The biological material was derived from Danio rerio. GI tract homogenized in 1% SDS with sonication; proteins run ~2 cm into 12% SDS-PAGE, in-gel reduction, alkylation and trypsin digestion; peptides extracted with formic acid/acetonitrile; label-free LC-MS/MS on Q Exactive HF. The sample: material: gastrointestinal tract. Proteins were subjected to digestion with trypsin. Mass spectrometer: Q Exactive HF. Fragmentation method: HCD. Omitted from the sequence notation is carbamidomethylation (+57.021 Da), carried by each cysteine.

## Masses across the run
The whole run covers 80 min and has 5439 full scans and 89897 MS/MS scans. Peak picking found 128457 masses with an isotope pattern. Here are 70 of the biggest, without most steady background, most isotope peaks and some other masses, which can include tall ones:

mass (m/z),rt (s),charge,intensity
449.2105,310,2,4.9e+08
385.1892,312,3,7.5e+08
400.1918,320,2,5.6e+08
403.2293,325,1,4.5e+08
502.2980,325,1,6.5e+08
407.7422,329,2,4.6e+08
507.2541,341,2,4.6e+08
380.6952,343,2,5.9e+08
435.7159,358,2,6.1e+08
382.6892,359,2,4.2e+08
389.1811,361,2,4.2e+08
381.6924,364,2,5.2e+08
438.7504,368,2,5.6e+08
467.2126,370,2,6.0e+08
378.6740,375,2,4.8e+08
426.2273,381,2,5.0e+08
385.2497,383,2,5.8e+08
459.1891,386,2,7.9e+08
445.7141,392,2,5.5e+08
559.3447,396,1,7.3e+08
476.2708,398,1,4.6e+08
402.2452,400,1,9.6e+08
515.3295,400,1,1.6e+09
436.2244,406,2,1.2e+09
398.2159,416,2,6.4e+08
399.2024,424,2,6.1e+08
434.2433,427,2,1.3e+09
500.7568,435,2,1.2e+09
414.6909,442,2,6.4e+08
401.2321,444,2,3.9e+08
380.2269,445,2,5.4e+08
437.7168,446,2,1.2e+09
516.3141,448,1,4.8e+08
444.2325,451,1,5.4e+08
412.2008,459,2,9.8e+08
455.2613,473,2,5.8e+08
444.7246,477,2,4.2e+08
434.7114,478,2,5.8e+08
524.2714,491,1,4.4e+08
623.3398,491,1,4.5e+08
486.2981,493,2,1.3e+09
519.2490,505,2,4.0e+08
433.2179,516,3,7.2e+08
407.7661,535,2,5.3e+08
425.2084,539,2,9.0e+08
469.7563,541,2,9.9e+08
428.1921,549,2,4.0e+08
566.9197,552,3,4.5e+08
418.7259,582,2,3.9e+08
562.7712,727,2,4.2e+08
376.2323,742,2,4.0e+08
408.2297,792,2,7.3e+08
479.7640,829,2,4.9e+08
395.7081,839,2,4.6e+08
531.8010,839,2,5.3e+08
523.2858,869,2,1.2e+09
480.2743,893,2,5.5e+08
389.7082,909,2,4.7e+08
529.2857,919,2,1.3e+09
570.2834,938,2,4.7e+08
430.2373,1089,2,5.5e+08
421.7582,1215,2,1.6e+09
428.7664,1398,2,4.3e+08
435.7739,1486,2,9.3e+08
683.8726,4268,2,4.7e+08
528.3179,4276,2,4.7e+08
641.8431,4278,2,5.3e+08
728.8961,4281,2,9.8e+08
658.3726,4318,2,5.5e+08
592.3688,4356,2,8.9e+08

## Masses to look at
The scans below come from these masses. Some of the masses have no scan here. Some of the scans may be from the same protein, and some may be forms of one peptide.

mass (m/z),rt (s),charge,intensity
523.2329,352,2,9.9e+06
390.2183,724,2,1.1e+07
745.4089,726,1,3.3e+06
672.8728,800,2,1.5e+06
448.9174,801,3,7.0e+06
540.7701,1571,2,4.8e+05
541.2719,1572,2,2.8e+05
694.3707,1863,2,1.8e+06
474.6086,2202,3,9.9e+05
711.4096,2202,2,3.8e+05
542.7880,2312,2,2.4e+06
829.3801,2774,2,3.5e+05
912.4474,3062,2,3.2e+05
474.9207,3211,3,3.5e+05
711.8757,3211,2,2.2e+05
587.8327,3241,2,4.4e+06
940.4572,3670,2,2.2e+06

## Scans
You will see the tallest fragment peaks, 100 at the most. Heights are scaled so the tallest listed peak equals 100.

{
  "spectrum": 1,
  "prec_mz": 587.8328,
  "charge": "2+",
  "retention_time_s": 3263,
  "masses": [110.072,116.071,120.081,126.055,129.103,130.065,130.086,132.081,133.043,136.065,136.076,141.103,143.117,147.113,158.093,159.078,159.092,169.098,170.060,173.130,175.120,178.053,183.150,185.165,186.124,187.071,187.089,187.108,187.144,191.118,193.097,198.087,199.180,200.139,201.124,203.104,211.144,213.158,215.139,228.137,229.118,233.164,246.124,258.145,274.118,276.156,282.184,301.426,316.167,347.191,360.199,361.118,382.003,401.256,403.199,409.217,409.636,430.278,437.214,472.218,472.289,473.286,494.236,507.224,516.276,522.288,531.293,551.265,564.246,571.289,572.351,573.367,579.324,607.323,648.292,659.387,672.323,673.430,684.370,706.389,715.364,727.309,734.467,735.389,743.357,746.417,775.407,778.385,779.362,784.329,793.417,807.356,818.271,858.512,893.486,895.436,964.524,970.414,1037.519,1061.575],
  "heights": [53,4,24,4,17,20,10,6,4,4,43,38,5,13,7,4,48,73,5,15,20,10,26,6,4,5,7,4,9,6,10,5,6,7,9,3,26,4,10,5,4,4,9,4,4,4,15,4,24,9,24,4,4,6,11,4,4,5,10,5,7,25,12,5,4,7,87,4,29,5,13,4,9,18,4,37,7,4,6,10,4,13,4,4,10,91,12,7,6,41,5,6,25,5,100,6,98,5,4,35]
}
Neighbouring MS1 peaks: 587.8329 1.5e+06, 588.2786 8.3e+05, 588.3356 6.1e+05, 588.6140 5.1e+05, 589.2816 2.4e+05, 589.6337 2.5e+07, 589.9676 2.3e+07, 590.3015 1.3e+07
Peptide: IPAFSSVIGQR
How sure: 0.99
Protein: Meprin A subunit (mep1bb, E7FDT4)
Fragment ions: 175.120 y1+, 360.199 y3+, 473.286 y4+, 572.351 y5+, 659.387 y6+, 746.417 y7+, 893.486 y8+, 964.524 y9+, 1061.575 y10+, 531.293 y10++, 211.144 b2+, 282.184 b3+, 516.276 b5+, 158.093 y1-NH3+, 522.288 y10-H2O++, 684.370 b7-H2O+, 183.150 a2+, 579.324 prec-NH3++, 141.103 int(PA-CO), 169.098 int(PA), 187.108 int(SV), 316.167 int(PAF), 403.199 int(PAFS), 120.081 Imm-F

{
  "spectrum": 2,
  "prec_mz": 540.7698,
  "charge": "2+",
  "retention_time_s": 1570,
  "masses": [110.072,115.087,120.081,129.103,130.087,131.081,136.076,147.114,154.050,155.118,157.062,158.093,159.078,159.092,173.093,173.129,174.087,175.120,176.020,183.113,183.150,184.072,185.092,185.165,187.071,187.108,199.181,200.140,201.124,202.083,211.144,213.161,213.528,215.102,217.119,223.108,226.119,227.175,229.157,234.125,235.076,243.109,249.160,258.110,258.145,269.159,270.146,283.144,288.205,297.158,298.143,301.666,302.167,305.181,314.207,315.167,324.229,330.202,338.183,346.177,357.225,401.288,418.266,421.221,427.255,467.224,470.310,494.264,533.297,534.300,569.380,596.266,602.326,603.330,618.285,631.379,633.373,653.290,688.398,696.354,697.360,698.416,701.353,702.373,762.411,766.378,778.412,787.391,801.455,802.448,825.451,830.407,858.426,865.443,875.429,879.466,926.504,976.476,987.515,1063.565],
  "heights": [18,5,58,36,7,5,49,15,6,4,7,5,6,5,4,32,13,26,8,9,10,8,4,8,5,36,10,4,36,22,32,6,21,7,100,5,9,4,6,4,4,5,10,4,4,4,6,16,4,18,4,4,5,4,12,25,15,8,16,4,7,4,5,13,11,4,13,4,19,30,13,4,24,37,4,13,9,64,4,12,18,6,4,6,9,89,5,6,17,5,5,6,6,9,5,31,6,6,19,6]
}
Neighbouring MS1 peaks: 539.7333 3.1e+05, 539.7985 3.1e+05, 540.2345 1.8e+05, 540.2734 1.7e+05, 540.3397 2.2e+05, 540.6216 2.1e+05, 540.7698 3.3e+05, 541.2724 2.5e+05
Peptide: NSIIGEEYR
How sure: 0.99
Protein: Meprin A subunit (mep1bb, E7FDT4)
Fragment ions: 175.120 y1+, 338.183 y2+, 467.224 y3+, 596.266 y4+, 653.290 y5+, 766.378 y6+, 879.466 y7+, 202.083 b2+, 315.167 b3+, 158.093 y1-NH3+, 184.072 b2-H2O+, 297.158 b3-H2O+, 298.143 b3-NH3+, 174.087 a2+, 314.207 int(SII), 136.076 Imm-Y

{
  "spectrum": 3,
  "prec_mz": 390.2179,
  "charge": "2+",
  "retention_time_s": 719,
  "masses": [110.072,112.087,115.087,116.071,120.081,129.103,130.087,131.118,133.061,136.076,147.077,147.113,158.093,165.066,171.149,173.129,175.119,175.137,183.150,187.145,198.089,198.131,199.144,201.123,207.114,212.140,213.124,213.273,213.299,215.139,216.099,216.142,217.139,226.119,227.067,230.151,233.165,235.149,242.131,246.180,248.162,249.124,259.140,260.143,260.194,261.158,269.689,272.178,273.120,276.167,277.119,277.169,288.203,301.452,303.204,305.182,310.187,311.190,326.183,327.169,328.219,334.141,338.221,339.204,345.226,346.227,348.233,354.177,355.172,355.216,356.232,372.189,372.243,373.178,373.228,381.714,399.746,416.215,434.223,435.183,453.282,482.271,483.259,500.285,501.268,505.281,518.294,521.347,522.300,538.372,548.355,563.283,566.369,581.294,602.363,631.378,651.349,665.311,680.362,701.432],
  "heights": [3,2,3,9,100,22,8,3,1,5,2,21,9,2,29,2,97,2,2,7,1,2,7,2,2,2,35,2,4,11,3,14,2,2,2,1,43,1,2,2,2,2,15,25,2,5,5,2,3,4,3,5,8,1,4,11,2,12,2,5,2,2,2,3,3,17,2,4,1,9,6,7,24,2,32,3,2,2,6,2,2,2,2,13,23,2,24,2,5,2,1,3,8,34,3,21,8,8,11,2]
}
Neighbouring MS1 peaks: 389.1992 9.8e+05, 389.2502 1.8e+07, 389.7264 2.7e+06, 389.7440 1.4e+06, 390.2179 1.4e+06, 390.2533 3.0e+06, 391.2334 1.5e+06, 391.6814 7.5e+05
Peptide: VVFEGTK
How sure: 0.99
Protein: Meprin A subunit (mep1bb, E7FDT4)
Fragment ions: 147.113 y1+, 248.162 y2+, 305.182 y3+, 434.223 y4+, 581.294 y5+, 680.362 y6+, 199.144 b2+, 129.103 y1-H2O+, 130.087 y1-NH3+, 230.151 y2-H2O+, 416.215 y4-H2O+, 563.283 y5-H2O+, 171.149 a2+, 334.141 int(FEG), 120.081 Imm-F

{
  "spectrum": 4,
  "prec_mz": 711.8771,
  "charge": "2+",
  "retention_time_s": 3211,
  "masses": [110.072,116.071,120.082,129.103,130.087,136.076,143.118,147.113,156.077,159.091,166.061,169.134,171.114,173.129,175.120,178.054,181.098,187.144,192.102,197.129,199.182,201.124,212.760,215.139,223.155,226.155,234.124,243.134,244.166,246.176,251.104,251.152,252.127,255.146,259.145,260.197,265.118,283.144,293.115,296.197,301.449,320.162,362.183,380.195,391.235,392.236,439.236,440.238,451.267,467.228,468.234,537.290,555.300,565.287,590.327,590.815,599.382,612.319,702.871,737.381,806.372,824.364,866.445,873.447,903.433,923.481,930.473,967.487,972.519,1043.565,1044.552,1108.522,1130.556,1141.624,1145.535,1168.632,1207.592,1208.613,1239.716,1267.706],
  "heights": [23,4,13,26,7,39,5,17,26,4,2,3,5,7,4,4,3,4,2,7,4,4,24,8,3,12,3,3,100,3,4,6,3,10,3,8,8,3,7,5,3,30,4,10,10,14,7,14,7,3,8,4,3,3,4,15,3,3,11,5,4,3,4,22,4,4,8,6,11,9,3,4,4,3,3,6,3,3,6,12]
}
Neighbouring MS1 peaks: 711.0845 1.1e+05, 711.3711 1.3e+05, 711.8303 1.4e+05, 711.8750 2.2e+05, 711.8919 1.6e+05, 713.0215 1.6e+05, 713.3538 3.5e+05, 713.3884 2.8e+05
Peptide: ELHLEDSPLELK
How sure: 0.99
Protein: Nuclear pore membrane glycoprotein 210 (nup210, F1QC46)
Fragment ions: 147.113 y1+, 260.197 y2+, 599.382 y5+, 930.473 y8+, 1043.565 y9+, 590.815 y10++, 243.134 b2+, 380.195 b3+, 129.103 y1-H2O+, 130.087 y1-NH3+, 362.183 b3-H2O+, 806.372 b7-H2O+, 903.433 b8-H2O+, 1145.535 b10-H2O+, 215.139 a2+, 702.871 prec-H2O++, 110.072 Imm-H

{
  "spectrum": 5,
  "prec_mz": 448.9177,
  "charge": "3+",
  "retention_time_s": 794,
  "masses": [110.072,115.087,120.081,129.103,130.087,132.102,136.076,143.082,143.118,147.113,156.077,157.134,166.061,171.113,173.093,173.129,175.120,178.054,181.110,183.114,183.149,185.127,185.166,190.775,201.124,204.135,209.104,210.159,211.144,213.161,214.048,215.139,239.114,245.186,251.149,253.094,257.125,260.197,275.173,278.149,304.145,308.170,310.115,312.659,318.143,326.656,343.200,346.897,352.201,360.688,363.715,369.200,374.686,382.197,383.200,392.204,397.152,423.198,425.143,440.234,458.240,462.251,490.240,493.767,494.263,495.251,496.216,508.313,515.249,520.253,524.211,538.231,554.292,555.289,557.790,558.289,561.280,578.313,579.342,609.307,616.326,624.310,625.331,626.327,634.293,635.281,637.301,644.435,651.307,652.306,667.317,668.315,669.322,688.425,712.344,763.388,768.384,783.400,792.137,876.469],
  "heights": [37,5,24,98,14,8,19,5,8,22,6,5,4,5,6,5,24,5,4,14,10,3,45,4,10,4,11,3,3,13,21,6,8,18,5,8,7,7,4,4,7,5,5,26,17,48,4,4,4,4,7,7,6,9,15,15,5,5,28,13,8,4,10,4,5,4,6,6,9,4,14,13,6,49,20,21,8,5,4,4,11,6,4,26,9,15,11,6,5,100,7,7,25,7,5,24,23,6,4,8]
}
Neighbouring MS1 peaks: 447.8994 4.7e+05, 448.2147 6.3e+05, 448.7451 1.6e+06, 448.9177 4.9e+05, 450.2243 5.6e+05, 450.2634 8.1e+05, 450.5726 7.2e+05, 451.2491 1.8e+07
Peptide: LVQQIHAPPGER
How sure: 0.99
Protein: Meprin A subunit (mep1bb, E7FDT4)
Fragment ions: 175.120 y1+, 458.240 y4+, 555.289 y5+, 278.149 y5++, 626.327 y6+, 763.388 y7+, 382.197 y7++, 876.469 y8+, 616.326 y11++, 213.161 b2+, 609.307 y6-NH3+, 493.767 y9-H2O++, 557.790 y10-H2O++, 558.289 y10-NH3++, 185.166 a2+, 110.072 Imm-H

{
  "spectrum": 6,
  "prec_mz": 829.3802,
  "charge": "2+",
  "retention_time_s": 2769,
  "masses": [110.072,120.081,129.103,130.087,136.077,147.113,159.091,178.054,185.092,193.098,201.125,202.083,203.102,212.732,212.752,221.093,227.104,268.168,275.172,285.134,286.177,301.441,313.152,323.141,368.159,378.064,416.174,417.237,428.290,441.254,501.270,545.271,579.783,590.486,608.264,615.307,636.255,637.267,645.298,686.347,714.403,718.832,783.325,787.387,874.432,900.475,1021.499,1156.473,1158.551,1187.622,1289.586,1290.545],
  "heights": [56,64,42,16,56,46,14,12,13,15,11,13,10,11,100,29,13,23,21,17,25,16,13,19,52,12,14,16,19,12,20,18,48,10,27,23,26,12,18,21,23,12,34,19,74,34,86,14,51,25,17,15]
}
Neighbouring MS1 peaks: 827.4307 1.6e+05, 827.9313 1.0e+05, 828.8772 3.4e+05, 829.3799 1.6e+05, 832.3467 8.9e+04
Peptide: GYFMHFSTAGGPEGAK at M+1
How sure: 0.99
Protein: Meprin A subunit (mep1bb, E7FDT4)
Fragment ions: 147.113 y1+, 275.172 y3+, 501.270 y5+, 615.307 y7+, 686.347 y8+, 787.387 y9+, 874.432 y10+, 1021.499 y11+, 1158.551 y12+, 579.783 y12++, 1289.586 y13+, 645.298 y13++, 718.832 y14++, 221.093 b2+, 368.159 b3+, 636.255 b5+, 783.325 b6+, 1156.473 b11+, 129.103 y1-H2O+, 130.087 y1-NH3+, 201.125 y2-NH3+, 193.098 a2+, 608.264 a5+, 227.104 int(PE), 285.134 int(HF), 416.174 int(FMH), 110.072 Imm-H, 120.081 Imm-F, 136.077 Imm-Y

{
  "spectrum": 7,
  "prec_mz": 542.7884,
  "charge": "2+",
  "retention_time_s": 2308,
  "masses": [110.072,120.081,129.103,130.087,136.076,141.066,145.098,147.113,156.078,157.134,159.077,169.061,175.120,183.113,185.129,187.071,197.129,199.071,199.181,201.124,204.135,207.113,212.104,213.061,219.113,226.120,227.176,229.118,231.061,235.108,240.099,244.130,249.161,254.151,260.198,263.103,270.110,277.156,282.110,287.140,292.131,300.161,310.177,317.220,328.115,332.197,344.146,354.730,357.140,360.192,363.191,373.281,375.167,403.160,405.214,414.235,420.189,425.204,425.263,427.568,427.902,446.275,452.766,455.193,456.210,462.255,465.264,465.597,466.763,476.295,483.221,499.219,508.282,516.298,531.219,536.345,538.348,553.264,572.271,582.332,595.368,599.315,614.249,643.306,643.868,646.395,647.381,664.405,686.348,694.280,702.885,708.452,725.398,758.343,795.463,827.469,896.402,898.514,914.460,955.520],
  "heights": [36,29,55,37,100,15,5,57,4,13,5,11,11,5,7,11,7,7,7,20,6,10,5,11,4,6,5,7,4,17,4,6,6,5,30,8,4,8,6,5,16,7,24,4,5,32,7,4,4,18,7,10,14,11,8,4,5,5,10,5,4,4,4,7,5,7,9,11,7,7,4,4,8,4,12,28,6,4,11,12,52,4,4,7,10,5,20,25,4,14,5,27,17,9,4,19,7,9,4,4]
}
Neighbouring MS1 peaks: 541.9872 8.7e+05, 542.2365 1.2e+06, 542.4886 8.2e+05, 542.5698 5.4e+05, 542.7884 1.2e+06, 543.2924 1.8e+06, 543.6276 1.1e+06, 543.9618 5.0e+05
Peptide: EGAYQYIIK
How sure: 0.99
Protein: Nuclear pore membrane glycoprotein 210 (nup210, F1QC46)
Fragment ions: 147.113 y1+, 260.198 y2+, 373.281 y3+, 536.345 y4+, 664.405 y5+, 827.469 y6+, 414.235 y6++, 898.514 y7+, 955.520 y8+, 187.071 b2+, 129.103 y1-H2O+, 130.087 y1-NH3+, 647.381 y5-NH3+, 169.061 b2-H2O+, 240.099 b3-H2O+, 403.160 b4-H2O+, 531.219 b5-H2O+, 694.280 b6-H2O+, 159.077 a2+, 292.131 int(GAY), 405.214 int(QYI), 420.189 int(GAYQ), 455.193 int(YQY), 136.076 Imm-Y

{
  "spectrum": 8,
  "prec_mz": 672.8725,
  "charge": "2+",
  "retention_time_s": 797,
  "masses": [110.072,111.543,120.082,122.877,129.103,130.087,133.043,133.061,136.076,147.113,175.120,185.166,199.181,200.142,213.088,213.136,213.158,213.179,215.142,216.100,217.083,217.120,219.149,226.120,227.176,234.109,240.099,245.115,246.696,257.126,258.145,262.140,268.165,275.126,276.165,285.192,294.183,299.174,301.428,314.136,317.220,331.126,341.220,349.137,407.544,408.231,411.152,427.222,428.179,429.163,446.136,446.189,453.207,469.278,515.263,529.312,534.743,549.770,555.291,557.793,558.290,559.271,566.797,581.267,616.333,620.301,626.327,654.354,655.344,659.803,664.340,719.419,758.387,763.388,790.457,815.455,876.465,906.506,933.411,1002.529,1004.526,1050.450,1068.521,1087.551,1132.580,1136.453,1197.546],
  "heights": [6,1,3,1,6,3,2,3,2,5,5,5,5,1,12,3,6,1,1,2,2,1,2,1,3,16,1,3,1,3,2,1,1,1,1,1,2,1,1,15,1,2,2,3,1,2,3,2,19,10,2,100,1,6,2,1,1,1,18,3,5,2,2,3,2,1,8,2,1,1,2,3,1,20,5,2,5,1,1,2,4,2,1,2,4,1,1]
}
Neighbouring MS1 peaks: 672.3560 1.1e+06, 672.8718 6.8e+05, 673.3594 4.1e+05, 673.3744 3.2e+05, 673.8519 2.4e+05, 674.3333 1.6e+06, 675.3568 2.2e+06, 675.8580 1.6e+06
Same neutral mass as scan 5, at another charge and at about the same time. The peaks in common include scan 5's b2+, y1+, y5+, y6+, y7+, y8+ and y11++.
Peptide: LVQQIHAPPGER
How sure: 0.99
Protein: Meprin A subunit (mep1bb, E7FDT4)
Fragment ions: 175.120 y1+, 555.291 y5+, 626.327 y6+, 763.388 y7+, 876.465 y8+, 1004.526 y9+, 1132.580 y10+, 566.797 y10++, 616.333 y11++, 213.158 b2+, 341.220 b3+, 469.278 b4+, 719.419 b6+, 790.457 b7+, 557.793 y10-H2O++, 558.290 y10-NH3++, 185.166 a2+, 110.072 Imm-H

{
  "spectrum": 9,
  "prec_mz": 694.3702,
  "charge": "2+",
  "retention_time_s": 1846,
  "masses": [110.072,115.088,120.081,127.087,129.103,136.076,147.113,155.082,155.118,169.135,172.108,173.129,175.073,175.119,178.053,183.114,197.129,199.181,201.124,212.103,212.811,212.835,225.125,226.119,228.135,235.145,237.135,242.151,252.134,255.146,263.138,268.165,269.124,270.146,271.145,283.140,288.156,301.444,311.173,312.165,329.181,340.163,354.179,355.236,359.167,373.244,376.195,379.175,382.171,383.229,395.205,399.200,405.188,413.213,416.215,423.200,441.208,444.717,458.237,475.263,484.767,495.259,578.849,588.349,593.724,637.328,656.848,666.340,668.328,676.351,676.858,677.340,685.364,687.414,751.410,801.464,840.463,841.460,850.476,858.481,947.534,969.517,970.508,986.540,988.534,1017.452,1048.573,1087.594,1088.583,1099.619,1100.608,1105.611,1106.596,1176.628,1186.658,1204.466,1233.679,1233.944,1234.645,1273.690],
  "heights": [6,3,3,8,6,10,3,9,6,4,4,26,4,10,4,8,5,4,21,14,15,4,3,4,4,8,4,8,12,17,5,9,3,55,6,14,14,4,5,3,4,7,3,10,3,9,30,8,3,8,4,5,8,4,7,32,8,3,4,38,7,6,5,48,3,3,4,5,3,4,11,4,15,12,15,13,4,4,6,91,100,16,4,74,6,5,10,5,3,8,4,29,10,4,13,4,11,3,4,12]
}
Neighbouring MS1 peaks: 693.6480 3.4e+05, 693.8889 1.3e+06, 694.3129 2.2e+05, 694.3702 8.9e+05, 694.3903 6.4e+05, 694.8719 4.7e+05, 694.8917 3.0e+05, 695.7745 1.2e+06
Peptide: GPGAGTPVYLTQAR
How sure: 0.99
Protein: Meprin A subunit (mep1bb, E7FDT4)
Fragment ions: 175.119 y1+, 475.263 y4+, 588.349 y5+, 751.410 y6+, 850.476 y7+, 947.534 y8+, 1048.573 y9+, 1105.611 y10+, 1176.628 y11+, 1233.679 y12+, 155.082 b2+, 212.103 b3+, 283.140 b4+, 340.163 b5+, 441.208 b6+, 637.328 b8+, 458.237 y4-NH3+, 1087.594 y10-H2O+, 1088.583 y10-NH3+, 656.848 y13-H2O++, 423.200 b6-H2O+, 127.087 a2+, 255.146 a4+, 312.165 a5+, 413.213 a6+, 685.364 prec-H2O++, 226.119 int(PGA), 136.076 Imm-Y
Likely co-fragmented peptide: ISSIQGNVIVSNR/2 at m/z 693.89, with 201.124 b2+, 288.156 b3+, 376.195 y3+, 687.414 y6+, 801.464 y7+, 858.481 y8+, 986.540 y9+, 1099.619 y10+, 1186.658 y11+, 1273.690 y12+

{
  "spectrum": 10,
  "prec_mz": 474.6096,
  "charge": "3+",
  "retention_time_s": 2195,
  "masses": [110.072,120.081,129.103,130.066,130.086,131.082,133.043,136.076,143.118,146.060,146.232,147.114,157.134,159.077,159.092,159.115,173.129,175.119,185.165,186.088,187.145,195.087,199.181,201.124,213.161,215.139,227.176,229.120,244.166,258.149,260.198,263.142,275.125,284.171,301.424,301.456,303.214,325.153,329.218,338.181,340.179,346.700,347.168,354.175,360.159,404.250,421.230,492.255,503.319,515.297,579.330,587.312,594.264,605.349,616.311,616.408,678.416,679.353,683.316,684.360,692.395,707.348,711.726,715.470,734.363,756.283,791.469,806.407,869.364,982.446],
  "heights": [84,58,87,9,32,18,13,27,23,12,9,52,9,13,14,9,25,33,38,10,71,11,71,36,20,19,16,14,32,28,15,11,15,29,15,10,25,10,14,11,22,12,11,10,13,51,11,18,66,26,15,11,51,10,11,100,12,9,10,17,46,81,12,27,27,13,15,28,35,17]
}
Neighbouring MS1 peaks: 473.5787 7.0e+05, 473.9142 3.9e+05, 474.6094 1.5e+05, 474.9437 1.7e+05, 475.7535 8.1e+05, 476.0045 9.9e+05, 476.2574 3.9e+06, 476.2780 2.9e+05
Peptide: VGHQGDIVLVSGIK
How sure: 0.99
Protein: Nuclear pore membrane glycoprotein 210 (nup210, F1QC46)
Fragment ions: 147.114 y1+, 260.198 y2+, 159.115 y3++, 404.250 y4+, 503.319 y5+, 616.408 y6+, 715.470 y7+, 594.264 b6+, 707.348 b7+, 354.175 b7++, 806.407 b8+, 130.086 y1-NH3+, 129.103 a2+, 679.353 a7+, 110.072 Imm-H

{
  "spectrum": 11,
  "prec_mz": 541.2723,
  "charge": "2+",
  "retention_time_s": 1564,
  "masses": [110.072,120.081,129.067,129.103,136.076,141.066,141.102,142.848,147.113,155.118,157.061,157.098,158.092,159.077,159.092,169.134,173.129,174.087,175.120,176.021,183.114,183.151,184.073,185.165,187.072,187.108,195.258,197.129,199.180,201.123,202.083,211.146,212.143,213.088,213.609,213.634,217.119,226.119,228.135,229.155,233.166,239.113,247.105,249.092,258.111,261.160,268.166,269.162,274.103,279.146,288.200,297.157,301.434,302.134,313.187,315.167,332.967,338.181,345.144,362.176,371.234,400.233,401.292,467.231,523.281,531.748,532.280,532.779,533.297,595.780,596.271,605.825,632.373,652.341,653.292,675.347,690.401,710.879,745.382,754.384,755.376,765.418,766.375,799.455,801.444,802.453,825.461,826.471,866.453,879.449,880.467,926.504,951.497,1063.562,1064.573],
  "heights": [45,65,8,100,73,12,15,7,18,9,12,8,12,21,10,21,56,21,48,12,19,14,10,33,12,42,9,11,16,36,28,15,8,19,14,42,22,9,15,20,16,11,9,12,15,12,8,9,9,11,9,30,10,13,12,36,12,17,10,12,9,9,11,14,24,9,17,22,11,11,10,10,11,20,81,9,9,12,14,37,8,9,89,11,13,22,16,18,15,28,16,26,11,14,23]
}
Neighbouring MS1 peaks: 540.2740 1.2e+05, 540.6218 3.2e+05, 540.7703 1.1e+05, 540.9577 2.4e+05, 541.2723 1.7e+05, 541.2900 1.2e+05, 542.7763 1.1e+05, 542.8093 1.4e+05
Peptide: NSIIGEEYR at M+1
How sure: 0.99
Protein: Meprin A subunit (mep1bb, E7FDT4)
Fragment ions: 175.120 y1+, 338.181 y2+, 467.231 y3+, 596.271 y4+, 653.292 y5+, 766.375 y6+, 202.083 b2+, 315.167 b3+, 158.092 y1-NH3+, 184.073 b2-H2O+, 297.157 b3-H2O+, 174.087 a2+, 136.076 Imm-Y

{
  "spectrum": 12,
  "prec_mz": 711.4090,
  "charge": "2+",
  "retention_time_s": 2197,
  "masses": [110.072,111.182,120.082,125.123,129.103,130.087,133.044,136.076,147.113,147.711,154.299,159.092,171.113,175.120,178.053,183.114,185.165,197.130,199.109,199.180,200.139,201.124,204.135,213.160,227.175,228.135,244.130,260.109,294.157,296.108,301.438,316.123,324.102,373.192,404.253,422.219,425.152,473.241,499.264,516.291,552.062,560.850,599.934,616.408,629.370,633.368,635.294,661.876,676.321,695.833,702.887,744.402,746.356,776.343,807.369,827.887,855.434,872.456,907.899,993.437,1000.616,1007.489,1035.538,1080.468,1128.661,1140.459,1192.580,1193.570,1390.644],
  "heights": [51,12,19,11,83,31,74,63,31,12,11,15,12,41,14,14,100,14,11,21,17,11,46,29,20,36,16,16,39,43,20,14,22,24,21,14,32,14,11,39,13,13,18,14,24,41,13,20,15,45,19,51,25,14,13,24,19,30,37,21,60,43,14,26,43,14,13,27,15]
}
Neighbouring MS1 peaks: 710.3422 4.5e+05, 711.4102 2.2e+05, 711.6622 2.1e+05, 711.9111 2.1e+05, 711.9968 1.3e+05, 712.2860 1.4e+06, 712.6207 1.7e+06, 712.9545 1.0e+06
Same neutral mass as scan 10, at another charge and at about the same time. Recurring here: that scan's y1+, y4+ and y6+.
Peptide: VGHQGDIVLVSGIK
How sure: 0.99
Protein: Nuclear pore membrane glycoprotein 210 (nup210, F1QC46)
Fragment ions: 147.113 y1+, 404.253 y4+, 616.408 y6+, 1000.616 y10+, 1128.661 y11+, 633.368 y12++, 661.876 y13++, 294.157 b3+, 422.219 b4+, 130.087 y1-NH3+, 129.103 a2+, 244.130 int(VSG), 110.072 Imm-H

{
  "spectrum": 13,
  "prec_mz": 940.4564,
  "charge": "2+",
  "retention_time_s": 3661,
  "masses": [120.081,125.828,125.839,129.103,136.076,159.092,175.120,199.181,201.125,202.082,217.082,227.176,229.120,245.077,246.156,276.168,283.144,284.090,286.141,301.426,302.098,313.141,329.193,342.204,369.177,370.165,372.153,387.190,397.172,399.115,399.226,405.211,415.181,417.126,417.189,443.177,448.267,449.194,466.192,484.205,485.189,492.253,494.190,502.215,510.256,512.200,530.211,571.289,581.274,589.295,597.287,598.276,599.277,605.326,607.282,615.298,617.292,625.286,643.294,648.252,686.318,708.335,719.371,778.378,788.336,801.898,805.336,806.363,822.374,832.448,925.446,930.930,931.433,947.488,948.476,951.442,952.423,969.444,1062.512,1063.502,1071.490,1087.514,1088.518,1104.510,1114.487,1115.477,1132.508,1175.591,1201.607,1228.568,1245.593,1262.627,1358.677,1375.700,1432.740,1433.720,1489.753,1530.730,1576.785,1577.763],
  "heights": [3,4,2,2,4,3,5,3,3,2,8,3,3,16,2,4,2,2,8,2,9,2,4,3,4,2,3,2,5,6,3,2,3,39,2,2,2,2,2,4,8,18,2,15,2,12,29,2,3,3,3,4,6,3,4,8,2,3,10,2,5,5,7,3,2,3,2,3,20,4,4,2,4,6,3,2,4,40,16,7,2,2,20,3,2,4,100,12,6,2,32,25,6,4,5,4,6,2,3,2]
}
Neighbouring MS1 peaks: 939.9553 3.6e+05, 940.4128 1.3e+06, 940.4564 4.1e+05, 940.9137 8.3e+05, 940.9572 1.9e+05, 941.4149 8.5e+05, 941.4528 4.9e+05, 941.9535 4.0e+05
Peptide: GTGSSGGLSIDDINLSETR at M+1
How sure: 0.99
Protein: Meprin A subunit (mep1bb, E7FDT4)
Fragment ions: 175.120 y1+, 276.168 y2+, 405.211 y3+, 605.326 y5+, 719.371 y6+, 832.448 y7+, 947.488 y8+, 1062.512 y9+, 1175.591 y10+, 1262.627 y11+, 1375.700 y12+, 1432.740 y13+, 1489.753 y14+, 1576.785 y15+, 617.292 b8+, 1245.593 y11-NH3+, 1358.677 y12-NH3+, 372.153 b5-H2O+, 599.277 b8-H2O+, 686.318 b9-H2O+, 589.295 a8+, 202.082 int(SGG)

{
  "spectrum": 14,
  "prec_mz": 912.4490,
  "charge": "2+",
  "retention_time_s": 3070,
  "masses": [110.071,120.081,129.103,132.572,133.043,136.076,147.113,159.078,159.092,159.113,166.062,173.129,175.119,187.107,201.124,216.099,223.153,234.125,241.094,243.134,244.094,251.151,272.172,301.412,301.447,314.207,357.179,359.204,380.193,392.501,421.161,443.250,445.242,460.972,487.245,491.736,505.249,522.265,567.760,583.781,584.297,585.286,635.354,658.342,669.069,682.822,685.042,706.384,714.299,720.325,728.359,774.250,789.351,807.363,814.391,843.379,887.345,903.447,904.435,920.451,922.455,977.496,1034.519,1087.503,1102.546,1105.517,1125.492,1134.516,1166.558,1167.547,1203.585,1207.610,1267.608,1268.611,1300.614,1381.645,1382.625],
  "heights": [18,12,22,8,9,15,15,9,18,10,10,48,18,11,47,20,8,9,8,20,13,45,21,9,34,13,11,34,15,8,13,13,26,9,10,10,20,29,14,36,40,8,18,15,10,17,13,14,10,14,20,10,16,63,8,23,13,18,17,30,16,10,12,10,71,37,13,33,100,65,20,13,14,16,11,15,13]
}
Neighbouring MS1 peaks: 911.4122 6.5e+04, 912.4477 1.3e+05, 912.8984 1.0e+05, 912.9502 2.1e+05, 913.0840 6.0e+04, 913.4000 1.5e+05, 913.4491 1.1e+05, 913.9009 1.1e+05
Peptide: SILENTPM(+15.99)DTAIYSPR
How sure: 0.99
Protein: Meprin A subunit (mep1bb, E7FDT4)
Fragment ions: 175.119 y1+, 272.172 y2+, 359.204 y3+, 522.265 y4+, 635.354 y5+, 706.384 y6+, 922.455 y8+, 1166.558 y10+, 583.781 y10++, 1267.608 y11+, 1381.645 y12+, 201.124 b2+, 314.207 b3+, 443.250 b4+, 658.342 b6+, 505.249 y4-NH3+, 682.822 y12-NH3++, 173.129 a2+, 903.447 prec-H2O++, 357.179 int(LEN), 136.076 Imm-Y, 1268.611 y11+ 13C

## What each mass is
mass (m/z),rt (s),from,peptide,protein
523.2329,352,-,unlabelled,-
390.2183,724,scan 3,VVFEGTK,mep1bb
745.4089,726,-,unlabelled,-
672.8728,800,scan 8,LVQQIHAPPGER,mep1bb
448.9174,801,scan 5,LVQQIHAPPGER,mep1bb
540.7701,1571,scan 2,NSIIGEEYR,mep1bb
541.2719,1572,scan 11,NSIIGEEYR at M+1,mep1bb
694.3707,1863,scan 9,GPGAGTPVYLTQAR,mep1bb
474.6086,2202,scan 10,VGHQGDIVLVSGIK,nup210
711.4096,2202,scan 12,VGHQGDIVLVSGIK,nup210
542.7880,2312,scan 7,EGAYQYIIK,nup210
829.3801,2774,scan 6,GYFMHFSTAGGPEGAK at M+1,mep1bb
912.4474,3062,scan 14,SILENTPM(+15.99)DTAIYSPR,mep1bb
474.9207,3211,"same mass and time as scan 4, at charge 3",ELHLEDSPLELK,nup210
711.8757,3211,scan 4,ELHLEDSPLELK,nup210
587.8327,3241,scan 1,IPAFSSVIGQR,mep1bb
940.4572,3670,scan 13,GTGSSGGLSIDDINLSETR at M+1,mep1bb

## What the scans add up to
- Scans 1, 2, 3, 5, 6, 8, 9, 11, 13 and 14: 8 peptides of Meprin A subunit (mep1bb, E7FDT4). These scans cover residues 74-82, 240-250, 323-338, 387-398, 414-439, 452-467 and 576-589 of its 774 residues.
- Scans 4, 7, 10 and 12: 3 peptides of Nuclear pore membrane glycoprotein 210 (nup210, F1QC46). These scans cover residues 122-133, 194-207 and 464-472 of its 1873 residues.